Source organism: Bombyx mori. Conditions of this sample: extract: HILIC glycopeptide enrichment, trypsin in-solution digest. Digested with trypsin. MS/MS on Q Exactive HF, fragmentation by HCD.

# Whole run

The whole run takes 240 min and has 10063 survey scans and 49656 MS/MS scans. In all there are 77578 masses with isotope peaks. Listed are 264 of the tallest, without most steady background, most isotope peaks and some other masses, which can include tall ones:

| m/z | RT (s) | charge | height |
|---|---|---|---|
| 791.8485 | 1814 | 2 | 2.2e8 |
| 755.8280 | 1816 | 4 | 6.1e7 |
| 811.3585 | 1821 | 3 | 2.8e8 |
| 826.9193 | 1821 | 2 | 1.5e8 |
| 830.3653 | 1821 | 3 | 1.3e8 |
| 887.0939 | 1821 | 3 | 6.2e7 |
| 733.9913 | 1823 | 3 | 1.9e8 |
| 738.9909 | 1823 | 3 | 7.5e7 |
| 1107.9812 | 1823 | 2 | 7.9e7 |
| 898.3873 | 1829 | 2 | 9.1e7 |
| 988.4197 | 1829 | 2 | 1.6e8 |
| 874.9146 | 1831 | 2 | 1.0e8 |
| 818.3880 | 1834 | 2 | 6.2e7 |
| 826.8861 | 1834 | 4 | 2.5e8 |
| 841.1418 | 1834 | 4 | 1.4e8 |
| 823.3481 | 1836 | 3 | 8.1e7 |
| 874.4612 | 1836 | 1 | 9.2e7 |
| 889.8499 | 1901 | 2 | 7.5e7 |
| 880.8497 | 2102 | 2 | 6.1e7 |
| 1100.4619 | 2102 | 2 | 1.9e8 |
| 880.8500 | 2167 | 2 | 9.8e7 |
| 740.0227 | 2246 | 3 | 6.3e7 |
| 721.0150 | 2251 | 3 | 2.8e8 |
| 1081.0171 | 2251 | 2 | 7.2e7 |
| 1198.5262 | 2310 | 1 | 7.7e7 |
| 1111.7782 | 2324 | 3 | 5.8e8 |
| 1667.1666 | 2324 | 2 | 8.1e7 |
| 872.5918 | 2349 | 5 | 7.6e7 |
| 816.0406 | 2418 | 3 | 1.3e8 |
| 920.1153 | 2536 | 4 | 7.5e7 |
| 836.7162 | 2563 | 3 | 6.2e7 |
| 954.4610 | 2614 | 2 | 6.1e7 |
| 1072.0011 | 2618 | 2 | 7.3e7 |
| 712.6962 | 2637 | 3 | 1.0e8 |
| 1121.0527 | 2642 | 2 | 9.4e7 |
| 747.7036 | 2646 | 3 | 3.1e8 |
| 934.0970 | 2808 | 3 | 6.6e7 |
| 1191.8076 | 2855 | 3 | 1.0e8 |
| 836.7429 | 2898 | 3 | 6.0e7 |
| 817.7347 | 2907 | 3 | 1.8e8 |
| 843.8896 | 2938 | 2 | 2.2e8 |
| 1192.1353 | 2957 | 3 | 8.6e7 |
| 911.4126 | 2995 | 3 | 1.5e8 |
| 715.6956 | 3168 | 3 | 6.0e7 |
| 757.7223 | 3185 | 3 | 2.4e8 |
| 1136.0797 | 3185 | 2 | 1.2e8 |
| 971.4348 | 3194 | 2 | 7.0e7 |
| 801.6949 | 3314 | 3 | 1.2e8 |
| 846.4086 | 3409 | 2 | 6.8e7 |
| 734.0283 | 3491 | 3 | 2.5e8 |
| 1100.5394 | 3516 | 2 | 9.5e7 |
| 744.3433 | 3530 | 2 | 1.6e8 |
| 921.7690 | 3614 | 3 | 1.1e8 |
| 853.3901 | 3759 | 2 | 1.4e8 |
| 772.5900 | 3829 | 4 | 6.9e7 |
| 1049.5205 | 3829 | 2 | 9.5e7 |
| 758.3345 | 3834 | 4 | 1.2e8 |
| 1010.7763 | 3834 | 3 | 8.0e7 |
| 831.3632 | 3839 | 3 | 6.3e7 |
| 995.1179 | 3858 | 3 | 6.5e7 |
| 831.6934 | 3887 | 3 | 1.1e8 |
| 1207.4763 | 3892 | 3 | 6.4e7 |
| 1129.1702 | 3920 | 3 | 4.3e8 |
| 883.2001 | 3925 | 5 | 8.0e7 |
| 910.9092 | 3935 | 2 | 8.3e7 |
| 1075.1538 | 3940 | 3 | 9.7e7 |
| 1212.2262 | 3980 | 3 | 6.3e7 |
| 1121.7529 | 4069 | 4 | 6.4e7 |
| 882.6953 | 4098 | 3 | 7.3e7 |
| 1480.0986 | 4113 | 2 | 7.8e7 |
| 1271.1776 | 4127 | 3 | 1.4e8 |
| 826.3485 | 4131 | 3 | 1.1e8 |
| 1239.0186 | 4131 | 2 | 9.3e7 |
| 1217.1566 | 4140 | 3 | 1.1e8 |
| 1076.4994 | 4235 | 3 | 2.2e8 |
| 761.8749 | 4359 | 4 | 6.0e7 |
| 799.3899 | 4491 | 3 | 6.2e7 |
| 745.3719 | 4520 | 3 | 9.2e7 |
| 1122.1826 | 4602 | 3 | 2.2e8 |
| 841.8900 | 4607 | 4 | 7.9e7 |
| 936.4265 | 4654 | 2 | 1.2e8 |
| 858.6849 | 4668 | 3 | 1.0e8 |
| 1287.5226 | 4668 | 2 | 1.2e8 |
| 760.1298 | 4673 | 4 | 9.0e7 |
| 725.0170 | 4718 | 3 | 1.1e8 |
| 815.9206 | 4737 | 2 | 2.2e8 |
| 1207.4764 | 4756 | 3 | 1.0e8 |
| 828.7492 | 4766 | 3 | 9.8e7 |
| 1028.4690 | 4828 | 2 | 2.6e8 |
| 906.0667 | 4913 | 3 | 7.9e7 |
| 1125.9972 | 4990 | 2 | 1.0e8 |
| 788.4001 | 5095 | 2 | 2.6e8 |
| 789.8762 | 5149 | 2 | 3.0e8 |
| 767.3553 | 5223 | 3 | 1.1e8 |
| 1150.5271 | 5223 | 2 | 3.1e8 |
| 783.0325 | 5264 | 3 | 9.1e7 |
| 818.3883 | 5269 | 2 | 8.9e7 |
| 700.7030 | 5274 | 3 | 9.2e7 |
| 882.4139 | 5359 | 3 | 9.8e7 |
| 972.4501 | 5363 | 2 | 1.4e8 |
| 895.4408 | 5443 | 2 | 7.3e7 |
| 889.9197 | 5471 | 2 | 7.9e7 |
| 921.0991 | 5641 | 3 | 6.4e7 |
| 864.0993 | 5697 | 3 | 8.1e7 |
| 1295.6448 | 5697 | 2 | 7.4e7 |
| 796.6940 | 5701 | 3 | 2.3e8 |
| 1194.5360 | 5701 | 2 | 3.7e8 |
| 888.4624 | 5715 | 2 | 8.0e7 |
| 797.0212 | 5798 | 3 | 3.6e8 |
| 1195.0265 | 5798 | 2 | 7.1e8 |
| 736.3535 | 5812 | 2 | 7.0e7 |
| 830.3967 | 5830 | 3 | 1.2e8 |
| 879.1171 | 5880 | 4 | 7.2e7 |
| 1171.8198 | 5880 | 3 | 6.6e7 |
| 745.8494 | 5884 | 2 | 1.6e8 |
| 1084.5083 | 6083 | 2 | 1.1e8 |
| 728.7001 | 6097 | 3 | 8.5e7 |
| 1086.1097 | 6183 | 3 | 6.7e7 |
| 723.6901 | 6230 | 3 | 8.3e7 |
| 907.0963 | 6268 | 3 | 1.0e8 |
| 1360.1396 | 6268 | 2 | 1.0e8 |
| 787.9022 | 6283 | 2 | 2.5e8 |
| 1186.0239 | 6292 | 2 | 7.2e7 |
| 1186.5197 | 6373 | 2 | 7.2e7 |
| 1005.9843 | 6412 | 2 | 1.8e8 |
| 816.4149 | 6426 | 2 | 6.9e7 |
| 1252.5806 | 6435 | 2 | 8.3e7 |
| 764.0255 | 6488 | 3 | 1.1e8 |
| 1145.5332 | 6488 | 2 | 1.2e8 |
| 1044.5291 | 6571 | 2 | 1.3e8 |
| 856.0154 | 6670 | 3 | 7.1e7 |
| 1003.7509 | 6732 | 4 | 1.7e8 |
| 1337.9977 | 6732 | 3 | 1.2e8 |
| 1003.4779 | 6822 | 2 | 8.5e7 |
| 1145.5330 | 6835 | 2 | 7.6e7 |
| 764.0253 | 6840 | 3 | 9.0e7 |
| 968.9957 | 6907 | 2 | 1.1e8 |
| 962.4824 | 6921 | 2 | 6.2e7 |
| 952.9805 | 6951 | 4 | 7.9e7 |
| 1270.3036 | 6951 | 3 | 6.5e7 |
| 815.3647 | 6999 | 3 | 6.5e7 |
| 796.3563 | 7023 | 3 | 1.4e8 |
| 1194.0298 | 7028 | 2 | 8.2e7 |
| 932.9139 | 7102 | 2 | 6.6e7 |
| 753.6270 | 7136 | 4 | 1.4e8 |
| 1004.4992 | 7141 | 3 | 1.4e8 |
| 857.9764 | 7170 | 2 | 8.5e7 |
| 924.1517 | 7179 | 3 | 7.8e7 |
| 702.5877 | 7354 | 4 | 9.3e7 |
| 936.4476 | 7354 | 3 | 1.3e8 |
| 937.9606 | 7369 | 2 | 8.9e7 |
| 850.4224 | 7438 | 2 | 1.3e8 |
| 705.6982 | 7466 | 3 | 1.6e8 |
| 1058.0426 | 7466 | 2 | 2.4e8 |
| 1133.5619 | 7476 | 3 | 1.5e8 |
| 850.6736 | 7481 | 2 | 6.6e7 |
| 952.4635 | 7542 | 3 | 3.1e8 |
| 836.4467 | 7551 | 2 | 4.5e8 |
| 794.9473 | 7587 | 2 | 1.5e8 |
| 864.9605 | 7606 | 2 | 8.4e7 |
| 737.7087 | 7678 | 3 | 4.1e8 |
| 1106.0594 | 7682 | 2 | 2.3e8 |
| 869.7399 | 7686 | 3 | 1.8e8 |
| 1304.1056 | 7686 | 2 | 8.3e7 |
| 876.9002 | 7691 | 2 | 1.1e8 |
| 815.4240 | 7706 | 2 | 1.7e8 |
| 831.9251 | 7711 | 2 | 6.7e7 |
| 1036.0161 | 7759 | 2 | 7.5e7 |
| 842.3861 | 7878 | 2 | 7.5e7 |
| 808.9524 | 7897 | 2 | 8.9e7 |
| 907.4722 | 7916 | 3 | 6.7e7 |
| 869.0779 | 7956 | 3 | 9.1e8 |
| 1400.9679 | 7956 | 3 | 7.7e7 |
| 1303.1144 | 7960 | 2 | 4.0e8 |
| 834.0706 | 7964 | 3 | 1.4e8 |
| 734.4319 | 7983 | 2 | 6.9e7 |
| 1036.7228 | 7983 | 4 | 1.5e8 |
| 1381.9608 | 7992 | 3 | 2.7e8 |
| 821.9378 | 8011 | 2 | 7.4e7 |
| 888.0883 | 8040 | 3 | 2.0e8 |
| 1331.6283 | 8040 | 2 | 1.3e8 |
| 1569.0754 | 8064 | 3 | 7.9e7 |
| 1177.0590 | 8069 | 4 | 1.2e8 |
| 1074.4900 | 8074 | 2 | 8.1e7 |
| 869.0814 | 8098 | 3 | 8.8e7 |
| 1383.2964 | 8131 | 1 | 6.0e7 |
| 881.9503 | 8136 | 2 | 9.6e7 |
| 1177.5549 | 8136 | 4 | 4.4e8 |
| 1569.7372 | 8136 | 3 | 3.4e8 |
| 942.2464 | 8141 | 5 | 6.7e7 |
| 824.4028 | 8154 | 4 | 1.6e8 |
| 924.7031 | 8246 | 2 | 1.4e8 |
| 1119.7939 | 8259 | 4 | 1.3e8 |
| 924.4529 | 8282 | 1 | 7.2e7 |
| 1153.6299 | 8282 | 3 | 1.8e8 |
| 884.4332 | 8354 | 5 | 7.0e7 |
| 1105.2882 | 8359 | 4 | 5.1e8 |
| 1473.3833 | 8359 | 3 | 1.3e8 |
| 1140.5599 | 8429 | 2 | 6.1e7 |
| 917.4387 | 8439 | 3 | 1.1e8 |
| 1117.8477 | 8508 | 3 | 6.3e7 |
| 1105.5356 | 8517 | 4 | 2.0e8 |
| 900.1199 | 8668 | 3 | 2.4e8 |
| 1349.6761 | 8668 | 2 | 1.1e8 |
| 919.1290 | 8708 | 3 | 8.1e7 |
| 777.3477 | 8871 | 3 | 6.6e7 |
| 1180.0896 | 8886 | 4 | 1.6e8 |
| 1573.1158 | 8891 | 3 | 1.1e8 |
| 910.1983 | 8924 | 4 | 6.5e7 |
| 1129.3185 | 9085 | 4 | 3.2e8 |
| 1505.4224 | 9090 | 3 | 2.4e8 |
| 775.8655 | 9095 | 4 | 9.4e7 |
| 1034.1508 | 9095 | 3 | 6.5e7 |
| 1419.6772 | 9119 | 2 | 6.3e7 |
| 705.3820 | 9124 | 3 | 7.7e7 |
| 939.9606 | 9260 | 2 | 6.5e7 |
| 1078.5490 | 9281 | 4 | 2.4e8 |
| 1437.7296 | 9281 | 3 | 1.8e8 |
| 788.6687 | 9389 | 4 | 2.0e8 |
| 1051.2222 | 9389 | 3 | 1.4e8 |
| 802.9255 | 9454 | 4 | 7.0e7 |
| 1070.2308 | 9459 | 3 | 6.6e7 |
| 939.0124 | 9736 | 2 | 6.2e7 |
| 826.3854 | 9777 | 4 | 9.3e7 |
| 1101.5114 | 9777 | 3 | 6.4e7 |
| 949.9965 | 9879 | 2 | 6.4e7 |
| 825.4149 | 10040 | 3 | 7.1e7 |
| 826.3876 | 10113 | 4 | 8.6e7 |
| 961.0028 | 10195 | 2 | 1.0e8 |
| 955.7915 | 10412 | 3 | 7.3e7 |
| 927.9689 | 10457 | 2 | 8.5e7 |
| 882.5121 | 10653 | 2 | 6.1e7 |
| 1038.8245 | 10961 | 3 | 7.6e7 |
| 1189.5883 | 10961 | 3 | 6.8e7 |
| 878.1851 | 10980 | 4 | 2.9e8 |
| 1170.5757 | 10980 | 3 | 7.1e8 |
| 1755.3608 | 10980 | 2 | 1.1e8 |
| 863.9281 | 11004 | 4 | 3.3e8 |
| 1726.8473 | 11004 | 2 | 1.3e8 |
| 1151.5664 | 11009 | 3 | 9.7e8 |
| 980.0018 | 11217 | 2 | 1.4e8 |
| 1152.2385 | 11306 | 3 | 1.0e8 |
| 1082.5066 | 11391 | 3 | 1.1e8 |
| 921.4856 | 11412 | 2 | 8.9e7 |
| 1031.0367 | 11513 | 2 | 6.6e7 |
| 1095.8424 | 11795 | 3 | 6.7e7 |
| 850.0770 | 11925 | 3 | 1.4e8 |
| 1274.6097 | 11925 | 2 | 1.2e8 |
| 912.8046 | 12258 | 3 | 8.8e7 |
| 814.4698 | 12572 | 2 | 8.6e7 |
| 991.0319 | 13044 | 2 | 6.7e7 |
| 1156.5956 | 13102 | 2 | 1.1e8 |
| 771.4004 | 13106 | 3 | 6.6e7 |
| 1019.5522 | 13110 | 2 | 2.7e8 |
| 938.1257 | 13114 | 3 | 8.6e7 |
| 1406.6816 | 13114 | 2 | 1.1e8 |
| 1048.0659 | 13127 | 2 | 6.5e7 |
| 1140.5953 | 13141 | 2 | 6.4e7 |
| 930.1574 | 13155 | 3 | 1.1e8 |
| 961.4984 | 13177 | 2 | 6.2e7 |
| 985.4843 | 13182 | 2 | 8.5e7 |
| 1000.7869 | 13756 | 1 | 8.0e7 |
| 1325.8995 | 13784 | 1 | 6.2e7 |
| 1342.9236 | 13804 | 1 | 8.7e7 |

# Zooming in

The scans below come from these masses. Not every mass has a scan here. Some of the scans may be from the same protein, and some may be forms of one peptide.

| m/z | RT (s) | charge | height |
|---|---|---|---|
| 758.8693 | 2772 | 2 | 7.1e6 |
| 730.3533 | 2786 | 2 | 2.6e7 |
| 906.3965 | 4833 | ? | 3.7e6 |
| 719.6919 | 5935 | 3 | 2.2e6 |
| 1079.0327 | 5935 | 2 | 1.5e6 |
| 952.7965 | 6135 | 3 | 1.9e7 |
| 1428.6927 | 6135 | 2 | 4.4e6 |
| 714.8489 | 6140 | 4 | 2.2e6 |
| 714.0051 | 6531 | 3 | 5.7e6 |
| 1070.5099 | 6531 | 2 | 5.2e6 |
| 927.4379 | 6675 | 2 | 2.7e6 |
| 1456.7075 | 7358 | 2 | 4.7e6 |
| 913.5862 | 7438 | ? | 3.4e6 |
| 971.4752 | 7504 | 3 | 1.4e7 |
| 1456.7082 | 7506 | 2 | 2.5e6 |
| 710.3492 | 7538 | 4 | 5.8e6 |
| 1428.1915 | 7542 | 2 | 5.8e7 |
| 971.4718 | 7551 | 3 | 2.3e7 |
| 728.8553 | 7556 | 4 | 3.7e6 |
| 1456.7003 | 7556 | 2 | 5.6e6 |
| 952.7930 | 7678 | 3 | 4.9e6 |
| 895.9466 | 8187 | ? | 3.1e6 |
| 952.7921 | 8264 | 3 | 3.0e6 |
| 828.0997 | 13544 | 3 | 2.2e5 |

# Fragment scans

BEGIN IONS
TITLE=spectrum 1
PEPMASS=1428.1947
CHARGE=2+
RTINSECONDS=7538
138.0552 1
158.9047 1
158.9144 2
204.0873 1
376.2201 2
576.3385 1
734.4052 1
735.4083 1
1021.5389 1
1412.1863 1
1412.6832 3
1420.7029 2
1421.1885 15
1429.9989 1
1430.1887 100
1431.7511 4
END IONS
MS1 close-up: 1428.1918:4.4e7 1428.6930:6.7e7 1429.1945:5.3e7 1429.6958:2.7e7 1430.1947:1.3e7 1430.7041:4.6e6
Peaks accounted for:
376.2201 → y4
576.3385 → y6
734.4052 → y8
Putative peptide: QAEQELSDAHEQLNELSAQSASLSAAK
Chance of being right: 60%
Other candidates: another sequence or form (40%)

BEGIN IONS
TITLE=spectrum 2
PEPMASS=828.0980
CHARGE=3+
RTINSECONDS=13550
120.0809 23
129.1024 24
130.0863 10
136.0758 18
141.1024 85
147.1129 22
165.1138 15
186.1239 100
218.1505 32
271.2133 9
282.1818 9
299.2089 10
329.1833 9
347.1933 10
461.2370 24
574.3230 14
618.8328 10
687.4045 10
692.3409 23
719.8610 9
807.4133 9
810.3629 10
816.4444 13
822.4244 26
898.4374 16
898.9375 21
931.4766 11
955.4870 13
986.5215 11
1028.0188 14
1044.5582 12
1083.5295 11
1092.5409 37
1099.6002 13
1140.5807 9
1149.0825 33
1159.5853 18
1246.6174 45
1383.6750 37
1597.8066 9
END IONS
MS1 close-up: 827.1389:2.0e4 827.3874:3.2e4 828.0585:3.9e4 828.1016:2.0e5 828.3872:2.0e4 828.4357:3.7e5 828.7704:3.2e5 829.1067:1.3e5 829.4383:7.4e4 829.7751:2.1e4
Peaks accounted for:
147.1129 → y1
218.1505 → y2
347.1933 → y3
461.2370 → y4
574.3230 → y5
687.4045 → y6
816.4444 → y7
931.4766 → y8
1044.5582 → y9
1159.5853 → y10
1246.6174 → y11
1383.6750 → y12
692.3409 → y12^2
1597.8066 → y14
1028.0188 → y18^2
1092.5409 → y19^2
1149.0825 → y20^2
186.1239 → b1
299.2089 → b2
986.5215 → b8
1099.6002 → b9
618.8328 → b10^2
719.8610 → b12^2
898.4374 → b15^2
129.1024 → y1-18
130.0863 → y1-17
329.1833 → y3-18
1083.5295 → y19-18^2
282.1818 → b2-17
141.1024 → b2-18^2
271.2133 → a2
822.4244 → prec-17^3
898.9375 → b15^2+i
Putative peptide: [+57.0215]-KLESELQTLHSDLDELLNEAK
Chance of being right: 85%
Other candidates: K[+57.0215]LESELQTLHSDLDELLNEAK (5%)

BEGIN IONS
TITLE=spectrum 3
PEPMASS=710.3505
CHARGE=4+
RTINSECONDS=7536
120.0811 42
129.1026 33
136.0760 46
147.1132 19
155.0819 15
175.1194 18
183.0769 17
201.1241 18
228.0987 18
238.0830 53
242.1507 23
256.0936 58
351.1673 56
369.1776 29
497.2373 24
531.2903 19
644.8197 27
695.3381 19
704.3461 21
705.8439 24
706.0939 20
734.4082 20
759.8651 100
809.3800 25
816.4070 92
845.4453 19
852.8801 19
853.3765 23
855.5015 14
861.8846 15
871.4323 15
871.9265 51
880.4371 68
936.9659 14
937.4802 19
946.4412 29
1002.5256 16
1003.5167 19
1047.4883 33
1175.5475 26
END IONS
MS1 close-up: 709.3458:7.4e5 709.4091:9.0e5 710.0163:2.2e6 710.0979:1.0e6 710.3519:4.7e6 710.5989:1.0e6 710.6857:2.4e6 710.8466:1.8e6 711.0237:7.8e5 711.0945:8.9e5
Peaks accounted for:
147.1132 → y1
734.4082 → y8
183.0769 → b2
853.3765 → b15^2
1175.5475 → b22^2
129.1026 → y1-18
201.1241 → y2-17
845.4453 → y9-17
1002.5256 → y11-18
1003.5167 → y11-17
155.0819 → a2
705.8439 → prec-18^4
706.0939 → prec-17^4
Putative peptide: [-17.0265]-QAEQELSDAHEQLNELSAQSASLSAAK
Chance of being right: 60%
Other candidates: another sequence or form (40%)

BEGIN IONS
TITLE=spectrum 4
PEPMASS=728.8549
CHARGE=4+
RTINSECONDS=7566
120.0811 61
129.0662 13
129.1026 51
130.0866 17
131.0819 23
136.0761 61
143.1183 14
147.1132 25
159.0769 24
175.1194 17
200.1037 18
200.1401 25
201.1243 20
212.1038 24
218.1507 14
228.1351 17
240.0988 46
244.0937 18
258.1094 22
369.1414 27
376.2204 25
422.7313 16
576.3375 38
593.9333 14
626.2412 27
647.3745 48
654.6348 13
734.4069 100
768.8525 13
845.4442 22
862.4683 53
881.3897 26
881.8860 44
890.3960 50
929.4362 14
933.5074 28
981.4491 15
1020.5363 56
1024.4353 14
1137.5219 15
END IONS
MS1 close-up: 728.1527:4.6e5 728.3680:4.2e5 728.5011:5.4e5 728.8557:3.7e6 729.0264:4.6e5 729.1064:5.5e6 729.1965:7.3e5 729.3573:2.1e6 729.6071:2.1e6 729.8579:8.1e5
Peaks accounted for: none made
Putative peptide: unassigned

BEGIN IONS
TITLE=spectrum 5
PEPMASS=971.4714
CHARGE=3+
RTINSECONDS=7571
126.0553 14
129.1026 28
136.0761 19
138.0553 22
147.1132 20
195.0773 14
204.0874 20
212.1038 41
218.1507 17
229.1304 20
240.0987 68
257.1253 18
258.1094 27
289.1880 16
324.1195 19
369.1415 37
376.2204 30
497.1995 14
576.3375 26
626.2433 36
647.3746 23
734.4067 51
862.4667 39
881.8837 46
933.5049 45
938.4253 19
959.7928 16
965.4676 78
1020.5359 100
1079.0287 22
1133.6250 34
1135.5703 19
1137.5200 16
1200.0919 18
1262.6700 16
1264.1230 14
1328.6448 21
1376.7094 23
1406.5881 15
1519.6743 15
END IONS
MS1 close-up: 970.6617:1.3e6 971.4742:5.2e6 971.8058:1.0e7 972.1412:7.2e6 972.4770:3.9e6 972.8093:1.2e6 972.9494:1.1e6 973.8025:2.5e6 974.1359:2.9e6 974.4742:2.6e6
Peaks accounted for: none made
Putative peptide: not identified

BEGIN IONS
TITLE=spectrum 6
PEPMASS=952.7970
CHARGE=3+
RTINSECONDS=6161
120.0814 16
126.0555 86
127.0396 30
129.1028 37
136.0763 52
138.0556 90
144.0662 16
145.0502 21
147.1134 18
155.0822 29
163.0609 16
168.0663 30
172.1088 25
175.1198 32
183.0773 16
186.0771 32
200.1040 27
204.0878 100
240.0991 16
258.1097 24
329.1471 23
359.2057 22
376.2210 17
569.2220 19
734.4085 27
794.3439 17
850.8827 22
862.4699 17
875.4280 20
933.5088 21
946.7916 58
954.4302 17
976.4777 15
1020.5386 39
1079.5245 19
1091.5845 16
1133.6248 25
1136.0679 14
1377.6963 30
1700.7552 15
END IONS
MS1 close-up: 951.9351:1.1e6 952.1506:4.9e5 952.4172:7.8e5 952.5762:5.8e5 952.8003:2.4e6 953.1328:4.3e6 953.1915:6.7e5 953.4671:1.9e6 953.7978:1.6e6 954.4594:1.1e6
Peaks accounted for:
147.1134 → y1
376.2210 → y4
734.4085 → y8
862.4699 → y9
933.5088 → y10
1020.5386 → y11
1133.6248 → y12
1377.6963 → y14
1079.5245 → y21^2
1136.0679 → y22^2
200.1040 → b2
329.1471 → b3
129.1028 → y1-18
183.0773 → b2-17
569.2220 → b5-17
954.4302 → b9-18
172.1088 → a2
946.7916 → prec-18^3
Putative peptide: QAEQELSDAHEQLN[+0.9840]ELSAQSASLSAAK
Chance of being right: 85%
Other candidates: another sequence or form (15%)

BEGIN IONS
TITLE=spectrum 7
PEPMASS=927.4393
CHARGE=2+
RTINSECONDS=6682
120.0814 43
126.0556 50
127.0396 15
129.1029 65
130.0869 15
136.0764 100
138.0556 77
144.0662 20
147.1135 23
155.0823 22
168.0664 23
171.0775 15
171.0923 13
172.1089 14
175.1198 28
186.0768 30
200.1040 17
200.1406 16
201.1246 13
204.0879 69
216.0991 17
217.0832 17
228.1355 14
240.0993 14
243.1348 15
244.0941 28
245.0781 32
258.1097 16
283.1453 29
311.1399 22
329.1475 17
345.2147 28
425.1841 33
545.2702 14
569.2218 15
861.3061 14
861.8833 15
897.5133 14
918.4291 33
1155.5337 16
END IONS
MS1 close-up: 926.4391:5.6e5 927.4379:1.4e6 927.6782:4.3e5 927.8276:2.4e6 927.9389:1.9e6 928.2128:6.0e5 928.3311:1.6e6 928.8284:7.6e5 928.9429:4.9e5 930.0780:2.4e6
Peaks accounted for:
1155.5337 → y10
200.1040 → b2
329.1475 → b3
861.8833 → b15^2
243.1348 → y2-18
311.1399 → b3-18
569.2218 → b5-17
172.1089 → a2
918.4291 → prec-18^2
Putative peptide: QAEQELSDAHEQLNEL
Chance of being right: 75%
Other candidates: another sequence or form (25%)

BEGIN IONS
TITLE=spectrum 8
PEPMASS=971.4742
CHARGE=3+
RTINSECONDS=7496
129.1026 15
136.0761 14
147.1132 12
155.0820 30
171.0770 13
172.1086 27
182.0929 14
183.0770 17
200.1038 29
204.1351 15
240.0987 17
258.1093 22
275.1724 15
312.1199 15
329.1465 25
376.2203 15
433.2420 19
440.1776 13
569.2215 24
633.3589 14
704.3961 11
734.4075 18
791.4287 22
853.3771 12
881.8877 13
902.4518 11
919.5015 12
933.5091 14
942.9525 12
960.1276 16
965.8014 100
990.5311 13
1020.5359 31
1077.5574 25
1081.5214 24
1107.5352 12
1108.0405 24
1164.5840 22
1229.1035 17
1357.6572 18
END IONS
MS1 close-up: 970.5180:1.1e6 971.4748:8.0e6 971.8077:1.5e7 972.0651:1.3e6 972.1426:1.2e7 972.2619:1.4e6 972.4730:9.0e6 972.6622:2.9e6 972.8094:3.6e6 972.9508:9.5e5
Peaks accounted for: none made
Putative peptide: unknown

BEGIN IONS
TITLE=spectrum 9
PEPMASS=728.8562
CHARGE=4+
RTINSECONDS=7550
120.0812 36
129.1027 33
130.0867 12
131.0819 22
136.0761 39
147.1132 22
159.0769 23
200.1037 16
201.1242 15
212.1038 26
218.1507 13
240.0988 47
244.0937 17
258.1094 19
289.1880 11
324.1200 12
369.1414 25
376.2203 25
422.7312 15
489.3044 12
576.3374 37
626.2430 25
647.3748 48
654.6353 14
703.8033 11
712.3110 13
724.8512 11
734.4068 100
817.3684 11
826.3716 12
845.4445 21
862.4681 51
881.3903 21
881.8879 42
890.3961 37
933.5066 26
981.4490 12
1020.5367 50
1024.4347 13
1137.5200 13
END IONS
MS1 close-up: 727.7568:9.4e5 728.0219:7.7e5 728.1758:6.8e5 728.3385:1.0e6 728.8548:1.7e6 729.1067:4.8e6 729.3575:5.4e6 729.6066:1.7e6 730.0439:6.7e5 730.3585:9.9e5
Peaks accounted for:
147.1132 → y1
218.1507 → y2
289.1880 → y3
376.2203 → y4
489.3044 → y5
576.3374 → y6
647.3748 → y7
734.4068 → y8
862.4681 → y9
933.5066 → y10
1020.5367 → y11
200.1037 → b2
712.3110 → b12^2
890.3961 → b15^2
129.1027 → y1-18
130.0867 → y1-17
201.1242 → y2-17
845.4445 → y9-17
422.7312 → y9-18^2
369.1414 → b3-17
626.2430 → b5-17
703.8033 → b12-17^2
817.3684 → b14-17^2
881.3903 → b15-18^2
881.8879 → b15-17^2
981.4490 → b17-18^2
131.0819 → internal SA-28
159.0769 → internal SA
240.0988 → internal AE[+57.0215]-18
244.0937 → internal NE
258.1094 → internal AE[+57.0215]
Putative peptide: QAE[+57.0215]QELSDAHEQLNELSAQSASLSAAK
Chance of being right: 25%
Other candidates: [+57.0215]-QAEQELSDAHEQLNELSAQSASLSAAK (10%); another sequence or form (65%)

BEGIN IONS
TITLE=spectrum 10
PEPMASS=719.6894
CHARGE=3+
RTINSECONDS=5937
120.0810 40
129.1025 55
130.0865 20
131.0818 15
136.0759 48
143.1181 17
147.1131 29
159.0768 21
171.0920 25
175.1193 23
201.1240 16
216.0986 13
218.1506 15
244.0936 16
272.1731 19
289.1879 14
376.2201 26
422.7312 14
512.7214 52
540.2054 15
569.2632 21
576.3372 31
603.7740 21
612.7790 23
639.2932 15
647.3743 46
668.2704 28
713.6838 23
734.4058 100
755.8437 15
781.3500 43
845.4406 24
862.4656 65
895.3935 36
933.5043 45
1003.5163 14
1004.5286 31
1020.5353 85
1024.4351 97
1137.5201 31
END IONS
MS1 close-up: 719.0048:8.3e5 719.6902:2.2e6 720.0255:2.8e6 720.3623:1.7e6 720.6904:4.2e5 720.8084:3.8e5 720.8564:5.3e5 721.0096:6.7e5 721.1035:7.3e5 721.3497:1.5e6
Compared with scan 6, the neutral mass is about 699.32 Da lighter. Shared peaks include scan 6's y1, y4, y8, y9, y10 and y11.
Peaks accounted for:
147.1131 → y1
218.1506 → y2
289.1879 → y3
376.2201 → y4
576.3372 → y6
647.3743 → y7
734.4058 → y8
862.4656 → y9
933.5043 → y10
1020.5353 → y11
540.2054 → b5
668.2704 → b6
781.3500 → b7
895.3935 → b8
1024.4351 → b9
512.7214 → b9^2
1137.5201 → b10
569.2632 → b10^2
612.7790 → b11^2
755.8437 → b14^2
129.1025 → y1-18
130.0865 → y1-17
201.1240 → y2-17
845.4406 → y9-17
422.7312 → y9-18^2
1003.5163 → y11-17
603.7740 → b11-18^2
639.2932 → b12-18^2
713.6838 → prec-18^3
131.0818 → internal SA-28
159.0768 → internal SA
216.0986 → internal QS
244.0936 → internal NE
Putative peptide: SDAHEQLNELSAQSASLSAAK
Chance of being right: 99%

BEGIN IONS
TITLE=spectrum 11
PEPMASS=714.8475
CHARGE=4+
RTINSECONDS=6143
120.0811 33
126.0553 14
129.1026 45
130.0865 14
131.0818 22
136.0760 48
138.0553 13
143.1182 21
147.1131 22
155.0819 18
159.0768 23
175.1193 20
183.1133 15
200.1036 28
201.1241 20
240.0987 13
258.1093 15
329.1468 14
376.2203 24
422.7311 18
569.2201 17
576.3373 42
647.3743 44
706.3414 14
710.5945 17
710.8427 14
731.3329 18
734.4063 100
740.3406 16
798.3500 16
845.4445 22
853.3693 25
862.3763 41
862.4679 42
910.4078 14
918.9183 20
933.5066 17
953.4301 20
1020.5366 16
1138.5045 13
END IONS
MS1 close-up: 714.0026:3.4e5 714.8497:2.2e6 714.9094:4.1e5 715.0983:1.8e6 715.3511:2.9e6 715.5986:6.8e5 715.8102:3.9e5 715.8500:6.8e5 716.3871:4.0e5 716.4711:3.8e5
Same neutral mass as scan 6, at another charge and at about the same time. The peaks in common include scan 6's b2, b3, y1, y4, y8, y9, y10 and y11.
Peaks accounted for:
147.1131 → y1
376.2203 → y4
576.3373 → y6
647.3743 → y7
734.4063 → y8
862.4679 → y9
933.5066 → y10
1020.5366 → y11
200.1036 → b2
329.1468 → b3
740.3406 → b13^2
862.3763 → b15^2
918.9183 → b16^2
129.1026 → y1-18
130.0865 → y1-17
201.1241 → y2-17
845.4445 → y9-17
422.7311 → y9-18^2
569.2201 → b5-17
731.3329 → b13-18^2
853.3693 → b15-18^2
910.4078 → b16-17^2
953.4301 → b17-18^2
710.5945 → prec-17^4
131.0818 → internal SA-28
159.0768 → internal SA
240.0987 → internal EQ-18
258.1093 → internal EQ
710.8427 → prec-17^4+i
Putative peptide: QAEQELSDAHEQLN[+0.9840]ELSAQSASLSAAK
Chance of being right: 65%
Other candidates: QAEQELSDAHEQ[+0.9840]LNELSAQSASLSAAK (10%); QAEQ[+0.9840]ELSDAHEQLNELSAQSASLSAAK (5%); another sequence or form (20%)

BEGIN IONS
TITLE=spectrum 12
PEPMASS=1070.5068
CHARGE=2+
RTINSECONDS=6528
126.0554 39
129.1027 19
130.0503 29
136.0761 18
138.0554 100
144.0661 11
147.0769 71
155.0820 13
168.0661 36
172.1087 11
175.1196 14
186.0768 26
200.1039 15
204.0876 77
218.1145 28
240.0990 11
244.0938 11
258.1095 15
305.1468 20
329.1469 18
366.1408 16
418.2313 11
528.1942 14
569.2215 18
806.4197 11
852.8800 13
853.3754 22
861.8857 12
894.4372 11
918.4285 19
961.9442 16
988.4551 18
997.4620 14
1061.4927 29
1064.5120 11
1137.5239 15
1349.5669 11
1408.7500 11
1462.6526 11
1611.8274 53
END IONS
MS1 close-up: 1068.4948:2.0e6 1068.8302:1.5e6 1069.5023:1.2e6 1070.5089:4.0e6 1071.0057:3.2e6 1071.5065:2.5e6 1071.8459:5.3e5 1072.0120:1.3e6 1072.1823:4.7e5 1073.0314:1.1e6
Peaks accounted for:
147.0769 → y1
218.1145 → y2
305.1468 → y3
418.2313 → y4
200.1039 → b2
329.1469 → b3
861.8857 → b15^2
918.4285 → b16^2
961.9442 → b17^2
997.4620 → b18^2
130.0503 → y1-17
569.2215 → b5-17
1349.5669 → b12-17
1462.6526 → b13-17
852.8800 → b15-18^2
853.3754 → b15-17^2
988.4551 → b18-18^2
172.1087 → a2
1061.4927 → prec-18^2
240.0990 → internal EQ-18
244.0938 → internal NE
258.1095 → internal EQ
Putative peptide: QAEQELSDAHEQLNELSAQ
Chance of being right: 90%

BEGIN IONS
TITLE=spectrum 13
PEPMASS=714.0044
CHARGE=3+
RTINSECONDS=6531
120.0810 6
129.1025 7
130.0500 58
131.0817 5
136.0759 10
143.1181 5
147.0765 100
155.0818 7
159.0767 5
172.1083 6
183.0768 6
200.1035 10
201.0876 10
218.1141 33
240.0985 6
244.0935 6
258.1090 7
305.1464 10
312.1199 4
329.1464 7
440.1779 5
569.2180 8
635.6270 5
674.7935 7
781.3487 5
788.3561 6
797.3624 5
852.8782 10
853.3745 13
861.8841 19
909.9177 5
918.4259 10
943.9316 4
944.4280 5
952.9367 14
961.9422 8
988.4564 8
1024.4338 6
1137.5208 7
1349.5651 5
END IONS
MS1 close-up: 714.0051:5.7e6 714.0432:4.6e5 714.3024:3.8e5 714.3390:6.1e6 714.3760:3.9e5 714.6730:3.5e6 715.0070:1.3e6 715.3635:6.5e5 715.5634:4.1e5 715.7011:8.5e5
The same neutral mass as scan 12, at another charge and at about the same time. Recurring here: that scan's b2, b3, b15^2, b16^2, b17^2, y1, y2 and y3.
Peaks accounted for:
147.0765 → y1
218.1141 → y2
305.1464 → y3
200.1035 → b2
329.1464 → b3
797.3624 → b14^2
861.8841 → b15^2
918.4259 → b16^2
961.9422 → b17^2
130.0500 → y1-17
201.0876 → y2-17
183.0768 → b2-17
312.1199 → b3-17
440.1779 → b4-17
569.2180 → b5-17
1349.5651 → b12-17
674.7935 → b12-18^2
788.3561 → b14-18^2
852.8782 → b15-18^2
853.3745 → b15-17^2
909.9177 → b16-17^2
952.9367 → b17-18^2
988.4564 → b18-18^2
172.1083 → a2
131.0817 → internal SA-28
159.0767 → internal SA
240.0985 → internal EQ-18
244.0935 → internal NE
258.1090 → internal EQ
Putative peptide: QAEQELSDAHEQLNELSAQ
Chance of being right: 90%

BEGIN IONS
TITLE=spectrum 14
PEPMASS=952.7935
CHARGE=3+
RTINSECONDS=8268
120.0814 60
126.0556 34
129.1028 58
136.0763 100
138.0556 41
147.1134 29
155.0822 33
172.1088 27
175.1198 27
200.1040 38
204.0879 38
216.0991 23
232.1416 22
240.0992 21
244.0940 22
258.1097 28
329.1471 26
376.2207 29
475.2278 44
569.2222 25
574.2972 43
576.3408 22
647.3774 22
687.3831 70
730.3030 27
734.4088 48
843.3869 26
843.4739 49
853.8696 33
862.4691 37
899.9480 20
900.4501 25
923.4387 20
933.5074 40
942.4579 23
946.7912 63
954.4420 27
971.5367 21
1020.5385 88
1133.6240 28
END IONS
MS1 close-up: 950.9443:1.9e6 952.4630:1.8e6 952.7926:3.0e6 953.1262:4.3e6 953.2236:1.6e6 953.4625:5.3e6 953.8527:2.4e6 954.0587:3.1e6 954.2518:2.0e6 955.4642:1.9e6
Peaks accounted for:
147.1134 → y1
376.2207 → y4
576.3408 → y6
647.3774 → y7
734.4088 → y8
862.4691 → y9
933.5074 → y10
1020.5385 → y11
1133.6240 → y12
200.1040 → b2
329.1471 → b3
129.1028 → y1-18
569.2222 → b5-17
853.8696 → b15-17^2
172.1088 → a2
946.7912 → prec-18^3
Putative peptide: QAEQELSDAHEQLN[+0.9840]ELSAQSASLSAAK
Chance of being right: 40%
Other candidates: QAEQELSDAHEQLNELSAQSASLSAAK selected as M+1 (25%); QAEQ[+0.9840]ELSDAHEQLNELSAQSASLSAAK (15%); QAEQELSDAHEQ[+0.9840]LNELSAQSASLSAAK (10%); another sequence or form (10%)

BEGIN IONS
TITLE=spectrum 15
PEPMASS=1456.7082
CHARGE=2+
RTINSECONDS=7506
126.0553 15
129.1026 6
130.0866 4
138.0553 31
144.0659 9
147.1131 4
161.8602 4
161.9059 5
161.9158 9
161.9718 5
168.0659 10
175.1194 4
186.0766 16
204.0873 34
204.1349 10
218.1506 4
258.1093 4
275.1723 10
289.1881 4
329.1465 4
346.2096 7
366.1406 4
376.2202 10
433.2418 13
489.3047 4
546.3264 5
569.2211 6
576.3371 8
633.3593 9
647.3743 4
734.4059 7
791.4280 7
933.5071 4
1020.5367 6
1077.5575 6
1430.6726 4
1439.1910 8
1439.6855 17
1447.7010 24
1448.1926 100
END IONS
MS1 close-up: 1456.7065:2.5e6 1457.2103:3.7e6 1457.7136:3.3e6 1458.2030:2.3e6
Peaks accounted for: none made
Putative peptide: unidentified

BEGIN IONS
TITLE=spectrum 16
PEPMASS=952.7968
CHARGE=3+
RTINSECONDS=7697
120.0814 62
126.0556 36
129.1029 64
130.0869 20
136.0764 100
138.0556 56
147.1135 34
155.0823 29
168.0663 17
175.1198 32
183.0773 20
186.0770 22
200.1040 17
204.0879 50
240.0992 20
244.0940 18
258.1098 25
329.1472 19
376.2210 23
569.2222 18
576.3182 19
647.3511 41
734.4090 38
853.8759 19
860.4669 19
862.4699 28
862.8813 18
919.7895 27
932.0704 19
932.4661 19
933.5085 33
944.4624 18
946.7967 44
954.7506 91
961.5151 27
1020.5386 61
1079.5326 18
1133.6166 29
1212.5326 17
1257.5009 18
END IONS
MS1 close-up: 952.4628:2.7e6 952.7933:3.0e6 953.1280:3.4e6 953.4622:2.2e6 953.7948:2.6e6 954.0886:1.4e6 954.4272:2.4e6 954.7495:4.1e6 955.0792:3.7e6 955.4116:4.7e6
Same precursor as scan 6, but 26 min later. Shared peaks include that scan's y1, y4, y8, y9, y10, y11, y12 and y21^2.
Peaks accounted for:
147.1135 → y1
376.2210 → y4
734.4090 → y8
862.4699 → y9
933.5085 → y10
1020.5386 → y11
1133.6166 → y12
1079.5326 → y21^2
200.1040 → b2
329.1472 → b3
129.1029 → y1-18
130.0869 → y1-17
183.0773 → b2-17
569.2222 → b5-17
946.7967 → prec-18^3
Putative peptide: QAEQELSDAHEQLN[+0.9840]ELSAQSASLSAAK
Chance of being right: 50%
Other candidates: QAEQELSDAHEQ[+0.9840]LNELSAQSASLSAAK (20%); QAEQELSDAHEQLNELSAQSASLSAAK selected as M+1 (10%); another sequence or form (20%)

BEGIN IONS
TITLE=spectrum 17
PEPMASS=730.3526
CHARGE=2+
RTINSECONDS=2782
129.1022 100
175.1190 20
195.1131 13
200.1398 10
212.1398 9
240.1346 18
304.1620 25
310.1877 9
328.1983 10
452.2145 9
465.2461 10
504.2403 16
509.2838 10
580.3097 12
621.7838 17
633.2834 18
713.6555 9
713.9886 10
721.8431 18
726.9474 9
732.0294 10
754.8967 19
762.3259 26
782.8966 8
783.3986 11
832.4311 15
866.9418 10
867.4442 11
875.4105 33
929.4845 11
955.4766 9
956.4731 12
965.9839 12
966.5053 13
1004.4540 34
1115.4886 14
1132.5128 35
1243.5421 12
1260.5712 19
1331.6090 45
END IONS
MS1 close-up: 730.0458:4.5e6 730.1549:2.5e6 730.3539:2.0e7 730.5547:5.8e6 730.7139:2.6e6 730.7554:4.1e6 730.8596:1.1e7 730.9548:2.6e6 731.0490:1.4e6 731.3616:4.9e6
Peaks accounted for:
175.1190 → y1
304.1620 → y2
504.2403 → y4
633.2834 → y5
762.3259 → y6
875.4105 → y7
1004.4540 → y8
1132.5128 → y9
1260.5712 → y10
1331.6090 → y11
200.1398 → b2
328.1983 → b3
956.4731 → b8
1115.4886 → y9-17
1243.5421 → y10-17
621.7838 → y10-18^2
310.1877 → b3-18
721.8431 → prec-17^2
Putative peptide: KAQQELEEAEER
Chance of being right: 99%

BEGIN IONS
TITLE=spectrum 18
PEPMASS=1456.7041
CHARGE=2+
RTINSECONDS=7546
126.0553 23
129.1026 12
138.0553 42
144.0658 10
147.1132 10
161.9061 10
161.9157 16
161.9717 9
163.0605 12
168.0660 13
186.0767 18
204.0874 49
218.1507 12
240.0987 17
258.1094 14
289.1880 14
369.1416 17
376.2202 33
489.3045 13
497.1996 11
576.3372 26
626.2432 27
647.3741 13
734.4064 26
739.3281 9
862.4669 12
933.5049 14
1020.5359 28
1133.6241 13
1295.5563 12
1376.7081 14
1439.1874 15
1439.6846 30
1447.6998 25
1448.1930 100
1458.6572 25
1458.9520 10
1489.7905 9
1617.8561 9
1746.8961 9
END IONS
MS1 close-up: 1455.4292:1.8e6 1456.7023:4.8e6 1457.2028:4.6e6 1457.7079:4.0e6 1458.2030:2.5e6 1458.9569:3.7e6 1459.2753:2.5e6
Peaks accounted for: none made
Putative peptide: none found

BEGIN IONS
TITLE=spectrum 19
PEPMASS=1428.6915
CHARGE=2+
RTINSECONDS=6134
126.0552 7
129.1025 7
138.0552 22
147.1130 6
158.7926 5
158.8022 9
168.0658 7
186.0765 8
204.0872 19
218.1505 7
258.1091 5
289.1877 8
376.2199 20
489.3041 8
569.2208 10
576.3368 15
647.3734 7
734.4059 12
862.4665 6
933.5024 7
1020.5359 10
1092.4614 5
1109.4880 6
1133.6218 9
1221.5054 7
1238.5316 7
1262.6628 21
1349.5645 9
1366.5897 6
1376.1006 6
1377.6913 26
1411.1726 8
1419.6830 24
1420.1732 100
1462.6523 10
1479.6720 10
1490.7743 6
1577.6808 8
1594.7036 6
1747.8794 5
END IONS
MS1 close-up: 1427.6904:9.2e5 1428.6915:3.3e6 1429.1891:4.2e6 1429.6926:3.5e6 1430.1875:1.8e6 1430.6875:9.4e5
The same neutral mass as scan 6, at another charge and at about the same time. The peaks in common include scan 6's y1, y4, y8, y9, y10, y11, y12 and y14.
Peaks accounted for:
147.1130 → y1
218.1505 → y2
289.1877 → y3
376.2199 → y4
489.3041 → y5
576.3368 → y6
647.3734 → y7
734.4059 → y8
862.4665 → y9
933.5024 → y10
1020.5359 → y11
1133.6218 → y12
1262.6628 → y13
1377.6913 → y14
1490.7743 → y15
1747.8794 → y17
1109.4880 → b10
1238.5316 → b11
1366.5897 → b12
1479.6720 → b13
1594.7036 → b14
129.1025 → y1-18
569.2208 → b5-17
1092.4614 → b10-17
1221.5054 → b11-17
1349.5645 → b12-17
1462.6523 → b13-17
1577.6808 → b14-17
1419.6830 → prec-18^2
1420.1732 → prec-17^2
258.1091 → internal EQ
Putative peptide: QAEQELSDAHEQLN[+0.9840]ELSAQSASLSAAK
Chance of being right: 99%

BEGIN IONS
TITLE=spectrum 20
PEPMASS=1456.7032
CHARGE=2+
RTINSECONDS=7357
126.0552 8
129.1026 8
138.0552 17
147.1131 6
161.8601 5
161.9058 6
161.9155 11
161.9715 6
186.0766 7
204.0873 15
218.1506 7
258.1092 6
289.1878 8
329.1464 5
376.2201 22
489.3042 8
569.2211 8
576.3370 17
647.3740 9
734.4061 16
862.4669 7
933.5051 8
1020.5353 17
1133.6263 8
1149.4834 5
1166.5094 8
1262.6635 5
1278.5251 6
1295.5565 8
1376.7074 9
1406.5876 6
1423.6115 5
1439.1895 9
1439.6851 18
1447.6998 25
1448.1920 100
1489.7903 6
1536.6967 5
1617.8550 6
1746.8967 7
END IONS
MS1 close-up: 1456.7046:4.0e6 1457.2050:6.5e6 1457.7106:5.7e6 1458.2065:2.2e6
Compared with scan 6, the neutral mass is about 56.02 Da heavier. Recurring here: scan 6's b3, y1, y4, y8, y9, y10, y11 and y12.
Peaks accounted for:
147.1131 → y1
218.1506 → y2
289.1878 → y3
376.2201 → y4
489.3042 → y5
576.3370 → y6
647.3740 → y7
734.4061 → y8
862.4669 → y9
933.5051 → y10
1020.5353 → y11
1133.6263 → y12
1262.6635 → y13
1376.7074 → y14
1489.7903 → y15
1617.8550 → y16
1746.8967 → y17
329.1464 → b3
1166.5094 → b10
1295.5565 → b11
1423.6115 → b12
1536.6967 → b13
129.1026 → y1-18
569.2211 → b5-17
1149.4834 → b10-17
1278.5251 → b11-17
1406.5876 → b12-17
1447.6998 → prec-18^2
1448.1920 → prec-17^2
258.1092 → internal EQ
Putative peptide: QAEQELSDAH[+57.0215]EQLNELSAQSASLSAAK
Chance of being right: 60%
Other candidates: QAEQELSD[+57.0215]AHEQLNELSAQSASLSAAK (10%); another sequence or form (30%)

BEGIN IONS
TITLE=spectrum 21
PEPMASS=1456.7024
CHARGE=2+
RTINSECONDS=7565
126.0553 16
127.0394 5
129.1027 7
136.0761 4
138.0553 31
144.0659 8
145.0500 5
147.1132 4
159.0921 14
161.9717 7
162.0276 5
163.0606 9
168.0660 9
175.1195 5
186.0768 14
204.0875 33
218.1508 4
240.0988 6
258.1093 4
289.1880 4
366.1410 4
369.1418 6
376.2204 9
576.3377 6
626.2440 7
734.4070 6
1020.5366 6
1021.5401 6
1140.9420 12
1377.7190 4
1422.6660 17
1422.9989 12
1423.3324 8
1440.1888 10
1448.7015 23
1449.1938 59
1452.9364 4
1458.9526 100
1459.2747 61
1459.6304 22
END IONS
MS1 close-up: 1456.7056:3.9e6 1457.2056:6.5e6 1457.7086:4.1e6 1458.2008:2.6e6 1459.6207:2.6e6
Peaks accounted for: none made
Putative peptide: unassigned

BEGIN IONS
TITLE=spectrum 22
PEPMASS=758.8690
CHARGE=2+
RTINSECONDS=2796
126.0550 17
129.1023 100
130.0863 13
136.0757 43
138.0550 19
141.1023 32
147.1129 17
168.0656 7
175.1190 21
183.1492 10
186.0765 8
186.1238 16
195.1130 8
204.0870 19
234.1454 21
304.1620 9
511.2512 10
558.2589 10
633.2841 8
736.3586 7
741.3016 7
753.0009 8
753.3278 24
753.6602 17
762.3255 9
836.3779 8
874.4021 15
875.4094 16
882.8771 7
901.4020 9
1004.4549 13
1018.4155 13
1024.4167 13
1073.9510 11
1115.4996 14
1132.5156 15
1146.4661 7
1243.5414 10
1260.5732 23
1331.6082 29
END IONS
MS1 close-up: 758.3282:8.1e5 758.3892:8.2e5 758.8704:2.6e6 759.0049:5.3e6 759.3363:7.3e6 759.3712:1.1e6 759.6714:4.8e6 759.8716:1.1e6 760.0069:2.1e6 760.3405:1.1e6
Against scan 17, this peptide measures about 57.03 Da heavier. Recurring here: scan 17's y2, y5, y6, y7, y8, y9, y10 and y11.
Peaks accounted for:
175.1190 → y1
304.1620 → y2
633.2841 → y5
762.3255 → y6
875.4094 → y7
1004.4549 → y8
1132.5156 → y9
1260.5732 → y10
1331.6082 → y11
186.1238 → b1
1243.5414 → y10-17
Putative peptide: [+57.0215]-KAQQELEEAEER
Chance of being right: 80%
Other candidates: K[+57.0215]AQQELEEAEER (5%)

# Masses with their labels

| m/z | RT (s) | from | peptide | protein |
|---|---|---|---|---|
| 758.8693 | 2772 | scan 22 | [+57.0215]-KAQQELEEAEER (site uncertain) | Myosin heavy chain, muscle (A0A8R2QYX1) |
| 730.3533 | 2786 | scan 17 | KAQQELEEAEER | Myosin heavy chain, muscle (A0A8R2QYX1) |
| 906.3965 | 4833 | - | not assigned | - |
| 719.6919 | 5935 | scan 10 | SDAHEQLNELSAQSASLSAAK | Myosin heavy chain, muscle (A0A8R2QYX1) |
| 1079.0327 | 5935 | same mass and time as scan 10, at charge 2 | SDAHEQLNELSAQSASLSAAK | Myosin heavy chain, muscle (A0A8R2QYX1) |
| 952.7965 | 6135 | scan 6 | QAEQELSDAHEQLN[+0.9840]ELSAQSASLSAAK | Myosin heavy chain, muscle (A0A8R2QYX1) |
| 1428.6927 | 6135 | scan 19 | QAEQELSDAHEQLN[+0.9840]ELSAQSASLSAAK | Myosin heavy chain, muscle (A0A8R2QYX1) |
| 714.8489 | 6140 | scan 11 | QAEQELSDAHEQLN[+0.9840]ELSAQSASLSAAK (uncertain) | Myosin heavy chain, muscle (A0A8R2QYX1), if the peptide is right |
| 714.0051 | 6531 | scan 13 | QAEQELSDAHEQLNELSAQ | Myosin heavy chain, muscle (A0A8R2QYX1) |
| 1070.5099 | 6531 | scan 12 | QAEQELSDAHEQLNELSAQ | Myosin heavy chain, muscle (A0A8R2QYX1) |
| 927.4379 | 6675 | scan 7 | QAEQELSDAHEQLNEL (uncertain) | Myosin heavy chain, muscle (A0A8R2QYX1), if the peptide is right |
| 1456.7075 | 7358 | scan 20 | QAEQELSDAH[+57.0215]EQLNELSAQSASLSAAK (uncertain) | Myosin heavy chain, muscle (A0A8R2QYX1), if the peptide is right |
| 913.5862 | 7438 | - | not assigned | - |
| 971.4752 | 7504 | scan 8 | not assigned | - |
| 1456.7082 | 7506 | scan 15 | not assigned | - |
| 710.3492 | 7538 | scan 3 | [-17.0265]-QAEQELSDAHEQLNELSAQSASLSAAK (uncertain) | Myosin heavy chain, muscle (A0A8R2QYX1), if the peptide is right |
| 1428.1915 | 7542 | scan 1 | QAEQELSDAHEQLNELSAQSASLSAAK (uncertain) | Myosin heavy chain, muscle (A0A8R2QYX1), if the peptide is right |
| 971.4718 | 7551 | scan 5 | not assigned | - |
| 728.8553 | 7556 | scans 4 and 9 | QAE[+57.0215]QELSDAHEQLNELSAQSASLSAAK (only a guess) | Myosin heavy chain, muscle (A0A8R2QYX1), if the peptide is right |
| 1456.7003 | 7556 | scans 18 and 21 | not assigned | - |
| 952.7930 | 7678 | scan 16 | QAEQELSDAHEQLN[+0.9840]ELSAQSASLSAAK (modification uncertain) | Myosin heavy chain, muscle (A0A8R2QYX1) |
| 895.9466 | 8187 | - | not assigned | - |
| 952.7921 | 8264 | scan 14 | QAEQELSDAHEQLN[+0.9840]ELSAQSASLSAAK (modification uncertain) | Myosin heavy chain, muscle (A0A8R2QYX1) |
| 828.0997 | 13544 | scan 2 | [+57.0215]-KLESELQTLHSDLDELLNEAK (site uncertain) | Myosin heavy chain, muscle (A0A8R2QYX1) |

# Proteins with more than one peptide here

- Scans 2, 6, 10, 12, 13, 14, 16, 17, 19 and 22: 5 peptides of Myosin heavy chain, muscle (A0A8R2QYX1). These scans cover residues 1706-1732, 1734-1754 and 1903-1914 of its 1967 residues. Scans 1, 3, 7, 9, 11 and 20 may belong here too.